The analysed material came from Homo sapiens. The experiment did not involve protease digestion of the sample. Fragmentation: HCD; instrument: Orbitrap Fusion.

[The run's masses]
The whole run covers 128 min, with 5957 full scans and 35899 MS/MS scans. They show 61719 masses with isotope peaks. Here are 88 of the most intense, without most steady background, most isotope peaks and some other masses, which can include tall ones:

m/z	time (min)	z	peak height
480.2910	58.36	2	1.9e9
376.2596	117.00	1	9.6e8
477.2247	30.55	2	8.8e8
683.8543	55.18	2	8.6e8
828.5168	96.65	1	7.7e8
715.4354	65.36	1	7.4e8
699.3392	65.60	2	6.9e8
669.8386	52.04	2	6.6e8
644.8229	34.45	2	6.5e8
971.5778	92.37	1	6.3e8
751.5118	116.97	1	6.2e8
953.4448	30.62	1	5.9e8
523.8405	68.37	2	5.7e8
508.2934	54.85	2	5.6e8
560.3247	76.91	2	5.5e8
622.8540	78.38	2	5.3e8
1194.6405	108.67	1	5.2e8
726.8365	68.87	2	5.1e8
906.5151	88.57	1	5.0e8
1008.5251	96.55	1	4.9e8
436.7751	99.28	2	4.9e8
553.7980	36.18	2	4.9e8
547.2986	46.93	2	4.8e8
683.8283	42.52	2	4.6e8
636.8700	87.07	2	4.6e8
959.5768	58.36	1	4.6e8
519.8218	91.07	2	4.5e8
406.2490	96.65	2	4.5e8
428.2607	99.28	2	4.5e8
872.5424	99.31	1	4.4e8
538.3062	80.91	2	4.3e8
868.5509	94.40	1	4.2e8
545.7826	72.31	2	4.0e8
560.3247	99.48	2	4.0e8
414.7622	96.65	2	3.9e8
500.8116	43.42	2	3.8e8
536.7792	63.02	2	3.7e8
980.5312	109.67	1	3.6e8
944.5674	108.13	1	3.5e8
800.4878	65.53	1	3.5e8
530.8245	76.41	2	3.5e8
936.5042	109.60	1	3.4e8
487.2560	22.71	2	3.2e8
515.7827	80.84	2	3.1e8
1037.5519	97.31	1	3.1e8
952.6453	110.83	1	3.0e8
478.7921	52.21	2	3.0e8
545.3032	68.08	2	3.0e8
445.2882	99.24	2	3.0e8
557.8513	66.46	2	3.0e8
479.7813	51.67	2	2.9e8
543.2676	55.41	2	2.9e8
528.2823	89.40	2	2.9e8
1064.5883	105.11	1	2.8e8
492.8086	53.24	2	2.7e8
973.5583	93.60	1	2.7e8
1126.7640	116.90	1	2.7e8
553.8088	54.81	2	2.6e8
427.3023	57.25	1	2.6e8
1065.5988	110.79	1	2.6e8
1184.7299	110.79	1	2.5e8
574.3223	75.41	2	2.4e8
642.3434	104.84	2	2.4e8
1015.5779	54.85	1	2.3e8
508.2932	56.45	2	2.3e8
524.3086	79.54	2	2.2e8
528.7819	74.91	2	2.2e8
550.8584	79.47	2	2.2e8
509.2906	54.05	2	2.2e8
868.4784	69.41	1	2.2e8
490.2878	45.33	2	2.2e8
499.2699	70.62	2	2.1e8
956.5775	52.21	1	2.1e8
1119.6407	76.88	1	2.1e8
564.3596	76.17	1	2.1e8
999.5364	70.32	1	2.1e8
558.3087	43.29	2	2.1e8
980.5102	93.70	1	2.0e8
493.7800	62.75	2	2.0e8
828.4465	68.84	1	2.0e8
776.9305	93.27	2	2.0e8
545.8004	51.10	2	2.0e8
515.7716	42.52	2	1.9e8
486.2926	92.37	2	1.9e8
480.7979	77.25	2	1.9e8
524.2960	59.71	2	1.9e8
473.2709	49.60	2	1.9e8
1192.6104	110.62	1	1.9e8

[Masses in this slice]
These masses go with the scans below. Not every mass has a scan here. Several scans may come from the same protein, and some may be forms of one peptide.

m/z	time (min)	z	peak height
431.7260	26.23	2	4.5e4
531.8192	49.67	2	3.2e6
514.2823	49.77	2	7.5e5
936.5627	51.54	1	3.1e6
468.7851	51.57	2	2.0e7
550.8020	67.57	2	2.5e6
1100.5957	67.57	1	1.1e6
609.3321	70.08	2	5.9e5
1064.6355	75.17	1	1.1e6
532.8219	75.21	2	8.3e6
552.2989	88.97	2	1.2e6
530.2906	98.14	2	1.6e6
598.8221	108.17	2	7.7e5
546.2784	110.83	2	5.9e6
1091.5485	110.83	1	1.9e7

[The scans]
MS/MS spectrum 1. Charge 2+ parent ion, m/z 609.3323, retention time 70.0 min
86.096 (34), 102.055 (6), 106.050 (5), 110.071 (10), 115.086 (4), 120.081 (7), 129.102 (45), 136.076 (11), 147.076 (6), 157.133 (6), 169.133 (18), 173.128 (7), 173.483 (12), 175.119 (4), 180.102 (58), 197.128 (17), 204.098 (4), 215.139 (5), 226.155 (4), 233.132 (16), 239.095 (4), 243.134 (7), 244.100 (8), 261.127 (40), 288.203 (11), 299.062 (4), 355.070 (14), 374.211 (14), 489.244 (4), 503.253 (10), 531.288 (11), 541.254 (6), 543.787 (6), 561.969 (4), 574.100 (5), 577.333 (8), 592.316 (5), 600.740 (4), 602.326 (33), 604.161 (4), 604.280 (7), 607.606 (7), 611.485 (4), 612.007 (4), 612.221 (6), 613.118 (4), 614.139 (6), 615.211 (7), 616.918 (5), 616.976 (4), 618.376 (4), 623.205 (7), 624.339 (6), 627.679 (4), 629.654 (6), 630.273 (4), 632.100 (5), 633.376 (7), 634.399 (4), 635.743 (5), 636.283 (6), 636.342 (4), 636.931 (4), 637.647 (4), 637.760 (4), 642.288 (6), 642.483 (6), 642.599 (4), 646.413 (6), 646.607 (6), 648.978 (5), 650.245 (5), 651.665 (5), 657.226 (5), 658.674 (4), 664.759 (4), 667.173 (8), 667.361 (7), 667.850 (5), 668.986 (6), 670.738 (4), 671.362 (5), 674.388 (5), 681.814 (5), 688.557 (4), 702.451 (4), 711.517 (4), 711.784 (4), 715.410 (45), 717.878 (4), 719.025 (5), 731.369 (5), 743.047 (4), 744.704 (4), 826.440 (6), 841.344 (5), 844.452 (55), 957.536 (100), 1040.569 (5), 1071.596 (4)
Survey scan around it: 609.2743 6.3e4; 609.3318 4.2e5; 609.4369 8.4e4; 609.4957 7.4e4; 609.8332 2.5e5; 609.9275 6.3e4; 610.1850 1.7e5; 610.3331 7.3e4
What each peak is:
  288.203 y2+ +RL
  531.288 y4+ +QD
  602.326 y5+ +A
  715.410 y6+ +L
  844.452 y7+ +E
  957.536 y8+ +L
  261.127 b2+ +LM(ox)
  374.211 b3+ +L
  503.253 b4+ +E
  543.787 b9++
  826.440 y7-H2O+
  1040.569 y9-CH4SO+
  197.128 b2-CH4SO+
  233.132 a2+
  577.333 prec-CH4SO++
  86.096 L/I immonium
  102.055 E immonium
Assignment: LM(ox)LELAQDRL (prob. 99%)
Source protein: Nuclear receptor subfamily 0 group B member 1 (NR0B1, P51843)

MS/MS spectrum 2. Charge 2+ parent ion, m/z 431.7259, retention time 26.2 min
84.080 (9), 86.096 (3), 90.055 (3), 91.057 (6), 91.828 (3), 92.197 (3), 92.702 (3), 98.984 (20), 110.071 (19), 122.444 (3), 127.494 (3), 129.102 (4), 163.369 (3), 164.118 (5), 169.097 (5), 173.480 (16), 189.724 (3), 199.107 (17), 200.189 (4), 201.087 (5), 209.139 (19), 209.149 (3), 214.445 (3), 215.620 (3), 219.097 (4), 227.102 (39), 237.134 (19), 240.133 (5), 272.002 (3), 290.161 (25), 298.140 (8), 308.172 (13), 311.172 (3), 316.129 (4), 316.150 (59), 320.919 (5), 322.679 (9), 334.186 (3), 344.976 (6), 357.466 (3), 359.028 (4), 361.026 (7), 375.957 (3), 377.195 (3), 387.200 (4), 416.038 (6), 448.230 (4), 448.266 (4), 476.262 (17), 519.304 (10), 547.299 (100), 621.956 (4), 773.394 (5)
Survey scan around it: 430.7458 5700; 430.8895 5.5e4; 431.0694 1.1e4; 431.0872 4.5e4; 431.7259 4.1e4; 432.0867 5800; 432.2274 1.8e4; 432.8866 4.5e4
What each peak is:
  90.055 y1+ +A
  219.097 y2+ +E
  316.150 y3+ +P
  237.134 b2+ +HV
  308.172 b3+ +A
  476.262 b5+ +PA
  547.299 b6+ +A
  322.679 b7++ +P
  773.394 b8+ +E
  387.200 b8++
  201.087 y2-H2O+
  298.140 y3-H2O+
  290.161 b3-H2O+
  209.139 a2+
  448.266 a5+
  519.304 a6+
  169.097 internal AP
  199.107 internal PE-CO
  227.102 internal PE
  240.133 internal APA
  311.172 internal APAA
  110.071 H immonium
Assignment: HVAPAAPEA (prob. 95%)
Source protein: Nuclear receptor subfamily 0 group B member 1 (NR0B1, P51843)

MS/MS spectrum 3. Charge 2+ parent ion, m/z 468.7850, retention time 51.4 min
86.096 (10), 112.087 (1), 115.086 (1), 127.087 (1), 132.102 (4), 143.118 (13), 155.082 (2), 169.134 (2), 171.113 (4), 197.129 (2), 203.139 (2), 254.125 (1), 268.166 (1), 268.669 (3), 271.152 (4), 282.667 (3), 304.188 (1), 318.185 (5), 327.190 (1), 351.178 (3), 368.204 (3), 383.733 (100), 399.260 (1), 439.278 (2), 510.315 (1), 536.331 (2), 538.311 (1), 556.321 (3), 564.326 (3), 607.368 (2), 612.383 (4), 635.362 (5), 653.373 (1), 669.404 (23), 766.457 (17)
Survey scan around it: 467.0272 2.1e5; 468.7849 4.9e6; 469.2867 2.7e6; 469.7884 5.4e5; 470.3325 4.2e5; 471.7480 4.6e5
What each peak is:
  132.102 y1+ +L
  203.139 y2+ +A
  399.260 y4+ +PV
  612.383 y6+ +GR
  669.404 y7+ +G
  766.457 y8+ +P
  383.733 y8++
  171.113 b2+ +GL
  268.166 b3+ +P
  538.311 b6+ +GGR
  635.362 b7+ +P
  318.185 b7++
  143.118 a2+
  510.315 a6+
  607.368 a7+
  127.087 internal PG-CO
  155.082 internal PG
  169.134 internal PV-CO
  197.129 internal PV
  271.152 internal GGR
  368.204 internal PGGR
  564.326 internal PGGRPV
  86.096 L/I immonium
  112.087 R-NH3 immonium
Assignment: GLPGGRPVAL (prob. 99%)
Source protein: Nuclear receptor subfamily 0 group B member 1 (NR0B1, P51843)

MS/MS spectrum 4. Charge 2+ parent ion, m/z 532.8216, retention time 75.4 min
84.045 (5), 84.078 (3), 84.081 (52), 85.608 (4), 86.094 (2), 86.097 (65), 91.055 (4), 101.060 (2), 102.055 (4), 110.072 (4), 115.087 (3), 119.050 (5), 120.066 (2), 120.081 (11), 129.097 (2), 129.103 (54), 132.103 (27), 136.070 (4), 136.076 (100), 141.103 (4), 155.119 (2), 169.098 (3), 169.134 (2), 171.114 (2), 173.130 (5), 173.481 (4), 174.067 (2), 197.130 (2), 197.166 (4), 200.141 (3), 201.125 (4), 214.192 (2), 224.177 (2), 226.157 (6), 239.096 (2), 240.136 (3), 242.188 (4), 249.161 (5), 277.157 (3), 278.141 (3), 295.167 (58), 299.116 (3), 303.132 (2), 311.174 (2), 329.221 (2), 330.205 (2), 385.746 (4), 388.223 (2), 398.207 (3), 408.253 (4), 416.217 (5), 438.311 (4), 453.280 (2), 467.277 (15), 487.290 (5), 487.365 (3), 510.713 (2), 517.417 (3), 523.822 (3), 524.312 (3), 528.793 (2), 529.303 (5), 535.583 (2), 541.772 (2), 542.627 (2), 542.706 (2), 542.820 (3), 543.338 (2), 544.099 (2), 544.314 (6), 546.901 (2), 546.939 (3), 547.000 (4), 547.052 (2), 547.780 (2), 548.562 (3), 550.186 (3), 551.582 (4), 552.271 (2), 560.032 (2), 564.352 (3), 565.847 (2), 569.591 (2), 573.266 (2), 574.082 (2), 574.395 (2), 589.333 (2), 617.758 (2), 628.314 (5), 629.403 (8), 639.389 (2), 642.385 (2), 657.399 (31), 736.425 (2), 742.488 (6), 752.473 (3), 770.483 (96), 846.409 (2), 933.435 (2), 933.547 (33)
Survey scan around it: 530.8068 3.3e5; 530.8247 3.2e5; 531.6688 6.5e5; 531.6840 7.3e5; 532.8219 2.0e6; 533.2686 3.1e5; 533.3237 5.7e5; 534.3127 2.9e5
What each peak is:
  132.103 y1+ +L
  295.167 y2+ +Y
  408.253 y3+ +I
  736.425 y7+
  242.188 b2+ +KL
  329.221 b3+ +S
  487.290 b5+ +SA
  544.314 b6+ +G
  657.399 b7+ +L
  770.483 b8+ +I
  385.746 b8++
  933.547 b9+ +Y
  467.277 b9++
  277.157 y2-H2O+
  224.177 b2-H2O+
  639.389 b7-H2O+
  752.473 b8-H2O+
  214.192 a2+
  629.403 a7+
  742.488 a8+
  523.822 prec-H2O++
  524.312 prec-NH3++
  171.114 internal GL
  173.130 internal LS-CO
  201.125 internal LS
  303.132 internal SSAG
  84.081 K-NH3 immonium
  86.097 L/I immonium
  136.076 Y immonium
Assignment: KLSSAGLIYL (prob. 99%)
Source protein: MYG1 exonuclease (MYG1, Q9HB07)

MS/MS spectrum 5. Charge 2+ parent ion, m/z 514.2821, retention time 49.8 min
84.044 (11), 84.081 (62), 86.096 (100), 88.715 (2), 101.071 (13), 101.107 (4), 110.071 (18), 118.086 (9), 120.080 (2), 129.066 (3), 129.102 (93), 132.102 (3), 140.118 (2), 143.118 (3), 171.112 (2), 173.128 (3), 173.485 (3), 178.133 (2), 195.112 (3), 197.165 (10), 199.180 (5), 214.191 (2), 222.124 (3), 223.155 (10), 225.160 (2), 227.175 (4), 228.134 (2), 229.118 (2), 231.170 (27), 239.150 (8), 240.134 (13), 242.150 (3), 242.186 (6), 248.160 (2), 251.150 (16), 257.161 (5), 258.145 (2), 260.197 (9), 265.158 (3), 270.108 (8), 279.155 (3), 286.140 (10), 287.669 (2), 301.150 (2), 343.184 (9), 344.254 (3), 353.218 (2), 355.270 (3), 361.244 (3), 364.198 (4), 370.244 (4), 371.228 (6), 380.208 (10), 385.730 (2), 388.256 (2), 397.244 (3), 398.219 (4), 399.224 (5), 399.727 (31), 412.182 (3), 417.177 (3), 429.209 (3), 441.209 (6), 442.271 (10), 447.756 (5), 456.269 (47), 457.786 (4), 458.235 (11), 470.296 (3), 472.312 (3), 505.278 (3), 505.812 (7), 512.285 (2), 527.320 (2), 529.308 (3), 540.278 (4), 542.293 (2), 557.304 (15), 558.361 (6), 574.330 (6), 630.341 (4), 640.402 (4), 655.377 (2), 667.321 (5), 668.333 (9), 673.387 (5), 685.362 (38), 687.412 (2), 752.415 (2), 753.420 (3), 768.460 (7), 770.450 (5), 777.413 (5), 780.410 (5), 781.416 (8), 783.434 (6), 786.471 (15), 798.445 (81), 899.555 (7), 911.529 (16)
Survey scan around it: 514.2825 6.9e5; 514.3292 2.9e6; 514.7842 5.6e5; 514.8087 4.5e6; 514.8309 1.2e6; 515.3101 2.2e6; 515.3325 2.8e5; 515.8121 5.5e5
What each peak is: no ion series assigned
Assignment: none found

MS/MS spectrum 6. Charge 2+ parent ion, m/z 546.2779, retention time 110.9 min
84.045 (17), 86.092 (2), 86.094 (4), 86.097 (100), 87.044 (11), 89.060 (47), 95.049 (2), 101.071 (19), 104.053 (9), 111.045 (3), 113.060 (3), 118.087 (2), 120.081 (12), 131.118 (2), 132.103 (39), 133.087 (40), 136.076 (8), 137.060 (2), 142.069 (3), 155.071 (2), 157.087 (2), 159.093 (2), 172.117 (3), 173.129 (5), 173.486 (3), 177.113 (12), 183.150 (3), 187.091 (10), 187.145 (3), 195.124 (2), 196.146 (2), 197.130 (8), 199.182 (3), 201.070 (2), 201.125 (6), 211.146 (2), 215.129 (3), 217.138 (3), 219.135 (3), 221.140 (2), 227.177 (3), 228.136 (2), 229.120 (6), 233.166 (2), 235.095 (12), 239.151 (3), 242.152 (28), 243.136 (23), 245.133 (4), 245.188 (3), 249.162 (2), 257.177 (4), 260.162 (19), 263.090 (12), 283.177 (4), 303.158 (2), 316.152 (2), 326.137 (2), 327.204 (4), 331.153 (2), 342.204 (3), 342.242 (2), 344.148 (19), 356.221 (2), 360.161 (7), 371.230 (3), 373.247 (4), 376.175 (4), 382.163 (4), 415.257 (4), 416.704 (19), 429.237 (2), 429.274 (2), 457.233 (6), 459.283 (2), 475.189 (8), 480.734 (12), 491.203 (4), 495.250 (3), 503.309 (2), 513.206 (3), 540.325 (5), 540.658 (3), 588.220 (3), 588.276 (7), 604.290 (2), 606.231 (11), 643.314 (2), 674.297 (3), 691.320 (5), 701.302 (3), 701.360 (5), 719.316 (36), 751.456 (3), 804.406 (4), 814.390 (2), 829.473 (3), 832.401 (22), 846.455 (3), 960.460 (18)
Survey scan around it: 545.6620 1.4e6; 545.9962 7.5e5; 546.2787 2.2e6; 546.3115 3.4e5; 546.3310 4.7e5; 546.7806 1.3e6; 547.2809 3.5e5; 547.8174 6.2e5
What each peak is:
  132.103 y1+ +L
  260.162 y2+ +Q
  373.247 y3+ +L
  829.473 y7+
  263.090 b2+ +MM
  376.175 b3+ +L
  491.203 b4+ +D
  606.231 b5+ +D
  719.316 b6+ +L
  832.401 b7+ +L
  960.460 b8+ +Q
  242.152 y2-H2O+
  243.136 y2-NH3+
  356.221 y3-NH3+
  588.220 b5-H2O+
  701.302 b6-H2O+
  814.390 b7-H2O+
  235.095 a2+
  691.320 a6+
  804.406 a7+
  199.182 internal LL-CO
  201.125 internal LD-CO
  217.138 internal ML-CO
  227.177 internal LL
  229.120 internal LD
  245.133 internal ML
  342.204 internal DLL
  344.148 internal LDD
  360.161 internal MLD
  457.233 internal LDDL
  475.189 internal MLDD
  84.045 Q-NH3 immonium
  86.097 L/I immonium
  101.071 Q immonium
  104.053 M immonium
Assignment: MMLDDLLQL (prob. 99%)
Source protein: T-complex protein 1 subunit eta (CCT7, Q99832)

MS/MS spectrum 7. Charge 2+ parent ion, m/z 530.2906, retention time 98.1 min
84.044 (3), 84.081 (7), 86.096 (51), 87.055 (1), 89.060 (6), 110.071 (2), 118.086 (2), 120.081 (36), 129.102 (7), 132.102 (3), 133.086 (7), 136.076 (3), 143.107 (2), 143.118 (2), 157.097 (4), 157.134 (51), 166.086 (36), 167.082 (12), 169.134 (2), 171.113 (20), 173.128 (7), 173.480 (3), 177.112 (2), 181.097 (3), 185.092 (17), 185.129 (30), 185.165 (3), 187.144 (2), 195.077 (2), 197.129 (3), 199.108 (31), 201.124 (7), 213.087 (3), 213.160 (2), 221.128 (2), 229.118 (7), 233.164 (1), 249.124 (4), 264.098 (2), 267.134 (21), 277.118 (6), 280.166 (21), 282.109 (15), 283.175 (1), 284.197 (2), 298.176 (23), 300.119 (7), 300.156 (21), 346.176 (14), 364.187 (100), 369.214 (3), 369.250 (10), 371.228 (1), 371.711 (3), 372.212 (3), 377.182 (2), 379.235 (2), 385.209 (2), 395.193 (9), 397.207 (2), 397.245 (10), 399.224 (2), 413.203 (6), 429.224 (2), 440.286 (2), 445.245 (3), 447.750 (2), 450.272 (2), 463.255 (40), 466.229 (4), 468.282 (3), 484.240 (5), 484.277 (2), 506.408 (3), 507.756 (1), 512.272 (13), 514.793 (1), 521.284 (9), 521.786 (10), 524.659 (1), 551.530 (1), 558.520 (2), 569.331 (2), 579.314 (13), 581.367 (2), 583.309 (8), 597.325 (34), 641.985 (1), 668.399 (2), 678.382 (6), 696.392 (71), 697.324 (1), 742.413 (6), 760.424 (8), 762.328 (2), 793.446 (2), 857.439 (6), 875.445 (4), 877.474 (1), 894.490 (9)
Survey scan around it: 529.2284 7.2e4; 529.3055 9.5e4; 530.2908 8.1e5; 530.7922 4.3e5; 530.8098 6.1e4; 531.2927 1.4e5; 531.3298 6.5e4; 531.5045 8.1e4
What each peak is:
  166.086 y1+ +F
  267.134 y2+ +T
  364.187 y3+ +P
  463.255 y4+ +V
  760.424 y7+ +PSL
  875.445 y8+ +D
  185.129 b2+ +AL
  300.156 b3+ +D
  397.207 b4+ +P
  484.240 b5+ +S
  597.325 b6+ +L
  696.392 b7+ +V
  793.446 b8+ +P
  894.490 b9+ +T
  249.124 y2-H2O+
  346.176 y3-H2O+
  445.245 y4-H2O+
  742.413 y7-H2O+
  857.439 y8-H2O+
  466.229 b5-H2O+
  579.314 b6-H2O+
  678.382 b7-H2O+
  157.134 a2+
  369.214 a4+
  569.331 a6+
  668.399 a7+
  521.284 prec-H2O++
  157.097 internal PS-CO
  167.082 internal PS-H2O
  169.134 internal VP-CO
  171.113 internal PT-CO
  173.128 internal SL-CO
  181.097 internal PT-H2O
  185.092 internal PS
  185.165 internal LV-CO
  197.129 internal VP
  199.108 internal PT
  201.124 internal SL
  213.087 internal DP
  213.160 internal LV
  229.118 internal LD
  280.166 internal PSL-H2O
  282.109 internal DPS-H2O
  298.176 internal PSL
  300.119 internal DPS
  397.245 internal PSLV
  413.203 internal LDPS
  86.096 L/I immonium
  120.081 F immonium
  521.786 prec-H2O++ 13C
Assignment: ALDPSLVPTF (prob. 99%)
Source protein: DNA damage-inducible transcript 4 protein (DDIT4, Q9NX09)

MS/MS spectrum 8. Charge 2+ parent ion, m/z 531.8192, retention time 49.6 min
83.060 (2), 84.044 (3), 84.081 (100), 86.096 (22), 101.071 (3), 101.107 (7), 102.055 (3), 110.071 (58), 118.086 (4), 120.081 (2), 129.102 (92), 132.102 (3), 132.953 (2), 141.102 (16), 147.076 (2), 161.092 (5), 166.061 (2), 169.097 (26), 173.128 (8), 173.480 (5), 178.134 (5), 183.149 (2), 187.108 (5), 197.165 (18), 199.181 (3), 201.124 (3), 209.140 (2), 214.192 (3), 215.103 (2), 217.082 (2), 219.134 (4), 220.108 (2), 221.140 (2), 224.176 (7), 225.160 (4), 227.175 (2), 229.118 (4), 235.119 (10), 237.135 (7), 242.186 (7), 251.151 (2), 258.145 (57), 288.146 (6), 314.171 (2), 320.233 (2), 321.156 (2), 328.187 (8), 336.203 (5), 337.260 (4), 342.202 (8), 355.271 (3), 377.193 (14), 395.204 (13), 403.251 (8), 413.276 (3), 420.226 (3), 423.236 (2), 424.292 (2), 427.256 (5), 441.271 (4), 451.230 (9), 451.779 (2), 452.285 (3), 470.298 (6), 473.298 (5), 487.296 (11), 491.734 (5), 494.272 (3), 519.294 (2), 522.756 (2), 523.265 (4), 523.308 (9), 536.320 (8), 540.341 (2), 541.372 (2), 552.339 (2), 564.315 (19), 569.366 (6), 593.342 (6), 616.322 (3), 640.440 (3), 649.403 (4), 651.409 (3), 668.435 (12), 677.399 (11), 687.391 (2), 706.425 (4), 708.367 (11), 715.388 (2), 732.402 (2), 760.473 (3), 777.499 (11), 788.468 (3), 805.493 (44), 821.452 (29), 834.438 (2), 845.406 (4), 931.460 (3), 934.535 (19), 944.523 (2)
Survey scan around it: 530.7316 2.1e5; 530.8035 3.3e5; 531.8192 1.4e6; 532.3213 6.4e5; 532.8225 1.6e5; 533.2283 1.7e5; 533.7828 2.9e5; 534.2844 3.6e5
What each peak is:
  161.092 y2+ +AA
  258.145 y3+ +P
  395.204 y4+ +H
  494.272 y5+ +V
  593.342 y6+ +V
  708.367 y7+ +D
  821.452 y8+ +L
  934.535 y9+ +L
  242.186 b2+ +KL
  355.271 b3+ +L
  470.298 b4+ +D
  569.366 b5+ +V
  668.435 b6+ +V
  805.493 b7+ +H
  403.251 b7++
  451.779 b8++ +P
  487.296 b9++ +A
  377.193 y4-H2O+
  224.176 b2-H2O+
  225.160 b2-NH3+
  337.260 b3-H2O+
  452.285 b4-H2O+
  552.339 b5-NH3+
  651.409 b6-NH3+
  788.468 b7-NH3+
  101.107 a1+
  214.192 a2+
  541.372 a5+
  640.440 a6+
  777.499 a7+
  523.308 prec-NH3++
  141.102 internal PA-CO
  169.097 internal PA
  187.108 internal DV-CO
  199.181 internal LL-CO
  201.124 internal LD-CO
  209.140 internal VH-CO
  215.103 internal DV
  227.175 internal LL
  229.118 internal LD
  235.119 internal HP
  237.135 internal VH
  314.171 internal DVV
  328.187 internal LDV
  336.203 internal VVH
  342.202 internal LLD
  427.256 internal LDVV
  441.271 internal LLDV
  451.230 internal DVVH
  84.081 K-NH3 immonium
  86.096 L/I immonium
  110.071 H immonium
Assignment: KLLDVVHPAA (prob. 99%)
Source protein: T-complex protein 1 subunit eta (CCT7, Q99832)

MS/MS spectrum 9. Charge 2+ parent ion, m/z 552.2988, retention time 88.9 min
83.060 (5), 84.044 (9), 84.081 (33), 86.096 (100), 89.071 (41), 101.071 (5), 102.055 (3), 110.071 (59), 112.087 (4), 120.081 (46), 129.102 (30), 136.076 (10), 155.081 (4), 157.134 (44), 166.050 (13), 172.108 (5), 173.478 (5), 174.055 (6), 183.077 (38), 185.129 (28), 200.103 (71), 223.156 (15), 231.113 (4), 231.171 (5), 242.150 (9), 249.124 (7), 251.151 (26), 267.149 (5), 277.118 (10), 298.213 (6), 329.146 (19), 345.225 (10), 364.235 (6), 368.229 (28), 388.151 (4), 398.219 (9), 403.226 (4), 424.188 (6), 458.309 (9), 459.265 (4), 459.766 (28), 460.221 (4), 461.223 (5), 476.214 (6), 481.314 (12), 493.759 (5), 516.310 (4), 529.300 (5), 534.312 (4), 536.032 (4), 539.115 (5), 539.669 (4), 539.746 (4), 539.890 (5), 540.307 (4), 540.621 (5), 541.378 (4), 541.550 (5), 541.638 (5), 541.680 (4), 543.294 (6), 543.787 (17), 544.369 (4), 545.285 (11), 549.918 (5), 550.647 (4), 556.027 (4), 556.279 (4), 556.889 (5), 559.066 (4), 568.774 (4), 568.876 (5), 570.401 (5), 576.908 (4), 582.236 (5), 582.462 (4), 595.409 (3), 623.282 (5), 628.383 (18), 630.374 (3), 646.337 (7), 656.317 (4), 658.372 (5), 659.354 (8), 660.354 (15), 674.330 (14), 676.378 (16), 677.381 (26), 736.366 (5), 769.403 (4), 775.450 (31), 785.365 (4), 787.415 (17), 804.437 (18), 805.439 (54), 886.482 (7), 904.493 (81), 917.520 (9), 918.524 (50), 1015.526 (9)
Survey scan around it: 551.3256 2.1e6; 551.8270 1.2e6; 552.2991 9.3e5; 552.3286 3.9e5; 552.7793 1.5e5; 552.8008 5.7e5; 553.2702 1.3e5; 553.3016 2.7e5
What each peak is:
  231.171 y2+ +LV
  368.229 y3+ +H
  481.314 y4+ +L
  628.383 y5+ +F
  775.450 y6+ +F
  904.493 y7+ +E
  200.103 b2+ +AQ
  329.146 b3+ +E
  476.214 b4+ +F
  623.282 b5+ +F
  736.366 b6+ +L
  493.759 b8++ +HL
  886.482 y7-H2O+
  1015.526 y8-NH3+
  183.077 b2-NH3+
  172.108 a2+
  543.294 prec-H2O++
  543.787 prec-NH3++
  223.156 internal LH-CO
  249.124 internal EF-CO
  251.151 internal LH
  277.118 internal EF
  364.235 internal LHL
  398.219 internal FLH
  424.188 internal EFF
  545.285 internal FFLH
  84.044 E-H2O immonium
  86.096 L/I immonium
  101.071 Q immonium
  102.055 E immonium
  110.071 H immonium
  120.081 F immonium
Assignment: AQEFFLHLV (prob. 99%)
Source protein: Ubiquitin carboxyl-terminal hydrolase 13 (USP13, Q92995)

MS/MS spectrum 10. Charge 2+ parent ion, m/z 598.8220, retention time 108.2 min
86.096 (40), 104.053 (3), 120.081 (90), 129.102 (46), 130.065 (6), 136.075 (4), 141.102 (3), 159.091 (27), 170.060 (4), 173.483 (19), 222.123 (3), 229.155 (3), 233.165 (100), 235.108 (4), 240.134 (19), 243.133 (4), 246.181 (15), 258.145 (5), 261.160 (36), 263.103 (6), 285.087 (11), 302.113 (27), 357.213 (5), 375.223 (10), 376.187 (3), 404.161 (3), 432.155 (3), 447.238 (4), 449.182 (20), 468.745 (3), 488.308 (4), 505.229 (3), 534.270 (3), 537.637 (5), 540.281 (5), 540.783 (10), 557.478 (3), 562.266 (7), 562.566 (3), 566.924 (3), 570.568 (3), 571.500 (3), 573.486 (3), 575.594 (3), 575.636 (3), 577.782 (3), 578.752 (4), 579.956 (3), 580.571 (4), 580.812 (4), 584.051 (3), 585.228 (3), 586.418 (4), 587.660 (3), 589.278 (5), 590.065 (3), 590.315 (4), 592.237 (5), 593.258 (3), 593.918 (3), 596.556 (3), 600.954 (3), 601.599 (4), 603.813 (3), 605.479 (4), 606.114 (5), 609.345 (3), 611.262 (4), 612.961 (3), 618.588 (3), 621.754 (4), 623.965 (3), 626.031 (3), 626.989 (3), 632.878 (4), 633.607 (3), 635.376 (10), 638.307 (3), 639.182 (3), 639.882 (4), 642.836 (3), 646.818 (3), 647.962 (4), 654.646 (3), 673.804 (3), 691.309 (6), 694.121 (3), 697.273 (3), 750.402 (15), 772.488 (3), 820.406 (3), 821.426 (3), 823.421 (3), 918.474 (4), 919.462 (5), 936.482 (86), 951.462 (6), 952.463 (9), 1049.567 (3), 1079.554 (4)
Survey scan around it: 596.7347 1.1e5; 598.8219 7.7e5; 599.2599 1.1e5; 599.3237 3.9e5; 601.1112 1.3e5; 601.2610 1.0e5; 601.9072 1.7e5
What each peak is:
  246.181 y2+ +KV
  375.223 y3+ +E
  488.308 y4+ +I
  635.376 y5+ +F
  750.402 y6+ +D
  936.482 y7+ +W
  468.745 y7++
  1049.567 y8+ +I
  261.160 b2+ +FI
  447.238 b3+ +W
  562.266 b4+ +D
  951.462 b7+ +FIE
  1079.554 b8+ +K
  540.281 b8++
  229.155 y2-NH3+
  357.213 y3-H2O+
  918.474 y7-H2O+
  919.462 y7-NH3+
  233.165 a2+
  534.270 a4+
  235.108 internal DF-CO
  240.134 internal EK-H2O
  243.133 internal IE
  258.145 internal EK
  263.103 internal DF
  302.113 internal WD
  376.187 internal DFI
  449.182 internal WDF
  505.229 internal DFIE
  86.096 L/I immonium
  120.081 F immonium
  159.091 W immonium
Assignment: FIWDFIEKV (prob. 99%)
Source protein: DENN domain-containing protein 5B (DENND5B, Q6ZUT9)

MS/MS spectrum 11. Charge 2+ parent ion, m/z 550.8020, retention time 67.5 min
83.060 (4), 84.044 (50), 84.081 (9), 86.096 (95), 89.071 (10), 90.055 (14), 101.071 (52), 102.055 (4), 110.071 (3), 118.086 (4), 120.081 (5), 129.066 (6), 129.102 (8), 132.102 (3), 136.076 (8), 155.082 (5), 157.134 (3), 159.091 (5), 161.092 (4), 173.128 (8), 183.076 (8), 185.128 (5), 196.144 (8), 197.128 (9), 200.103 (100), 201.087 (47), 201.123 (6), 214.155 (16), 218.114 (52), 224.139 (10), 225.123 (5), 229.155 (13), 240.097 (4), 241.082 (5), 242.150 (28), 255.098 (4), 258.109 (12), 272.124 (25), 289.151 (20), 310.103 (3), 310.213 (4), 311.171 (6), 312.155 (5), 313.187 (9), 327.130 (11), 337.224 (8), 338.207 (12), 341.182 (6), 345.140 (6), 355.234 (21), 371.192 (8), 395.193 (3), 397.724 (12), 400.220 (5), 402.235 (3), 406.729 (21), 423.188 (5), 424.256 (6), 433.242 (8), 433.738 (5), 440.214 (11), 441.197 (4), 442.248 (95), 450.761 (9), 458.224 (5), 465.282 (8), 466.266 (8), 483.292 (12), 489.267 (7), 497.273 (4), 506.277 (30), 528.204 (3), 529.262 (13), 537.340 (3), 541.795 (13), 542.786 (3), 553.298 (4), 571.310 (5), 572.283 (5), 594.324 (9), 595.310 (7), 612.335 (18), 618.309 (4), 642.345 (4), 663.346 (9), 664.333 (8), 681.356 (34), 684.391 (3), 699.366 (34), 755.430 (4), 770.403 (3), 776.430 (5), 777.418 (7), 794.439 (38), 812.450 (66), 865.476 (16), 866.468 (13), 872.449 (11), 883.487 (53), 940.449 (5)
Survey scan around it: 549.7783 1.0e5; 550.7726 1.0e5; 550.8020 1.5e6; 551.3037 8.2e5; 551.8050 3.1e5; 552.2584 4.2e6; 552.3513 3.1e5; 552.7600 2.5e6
What each peak is:
  90.055 y1+ +A
  218.114 y2+ +Q
  289.151 y3+ +A
  402.235 y4+ +L
  489.267 y5+ +S
  618.309 y6+ +E
  242.150 b2+ +QL
  355.234 b3+ +L
  483.292 b4+ +Q
  612.335 b5+ +E
  699.366 b6+ +S
  812.450 b7+ +L
  883.487 b8+ +A
  200.103 y2-H2O+
  201.087 y2-NH3+
  272.124 y3-NH3+
  224.139 b2-H2O+
  225.123 b2-NH3+
  337.224 b3-H2O+
  338.207 b3-NH3+
  465.282 b4-H2O+
  466.266 b4-NH3+
  594.324 b5-H2O+
  595.310 b5-NH3+
  681.356 b6-H2O+
  794.439 b7-H2O+
  865.476 b8-H2O+
  866.468 b8-NH3+
  101.071 a1+
  214.155 a2+
  541.795 prec-H2O++
  157.134 internal LA-CO
  173.128 internal SL-CO
  185.128 internal LA
  201.123 internal SL
  240.097 internal QE-H2O
  258.109 internal QE
  313.187 internal LAQ
  327.130 internal QES-H2O
  345.140 internal QES
  371.192 internal LQE
  400.220 internal SLAQ
  458.224 internal LQES
  84.044 E-H2O immonium
  86.096 L/I immonium
  102.055 E immonium
Assignment: QLLQESLAQA (prob. 99%)
Source protein: DNA damage-inducible transcript 4 protein (DDIT4, Q9NX09)

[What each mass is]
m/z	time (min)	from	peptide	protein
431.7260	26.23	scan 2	HVAPAAPEA	NR0B1
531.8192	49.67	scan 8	KLLDVVHPAA	CCT7
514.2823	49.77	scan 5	no label	-
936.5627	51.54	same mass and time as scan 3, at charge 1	GLPGGRPVAL	NR0B1
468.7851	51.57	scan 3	GLPGGRPVAL	NR0B1
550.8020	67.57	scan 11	QLLQESLAQA	DDIT4
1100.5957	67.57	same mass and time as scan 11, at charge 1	QLLQESLAQA	DDIT4
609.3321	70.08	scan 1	LM(ox)LELAQDRL	NR0B1
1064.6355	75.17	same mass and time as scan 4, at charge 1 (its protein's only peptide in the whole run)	KLSSAGLIYL	MYG1 (rests on one peptide)
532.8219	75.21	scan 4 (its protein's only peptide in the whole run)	KLSSAGLIYL	MYG1 (rests on one peptide)
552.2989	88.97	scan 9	AQEFFLHLV	USP13
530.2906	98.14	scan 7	ALDPSLVPTF	DDIT4
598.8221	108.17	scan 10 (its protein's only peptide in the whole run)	FIWDFIEKV	DENND5B (rests on one peptide)
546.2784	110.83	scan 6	MMLDDLLQL	CCT7
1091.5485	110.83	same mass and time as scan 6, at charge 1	MMLDDLLQL	CCT7

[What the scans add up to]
- Scans 1, 2 and 3: 3 peptides of Nuclear receptor subfamily 0 group B member 1 (NR0B1, P51843). These scans cover residues 119-128, 157-165 and 295-304 of its 470 residues.
- Scans 6 and 8: 2 peptides of T-complex protein 1 subunit eta (CCT7, Q99832). These scans cover residues 67-76 and 184-192 of its 543 residues.
- Scans 7 and 11: 2 peptides of DNA damage-inducible transcript 4 protein (DDIT4, Q9NX09). These scans cover residues 98-107 and 164-173 of its 232 residues.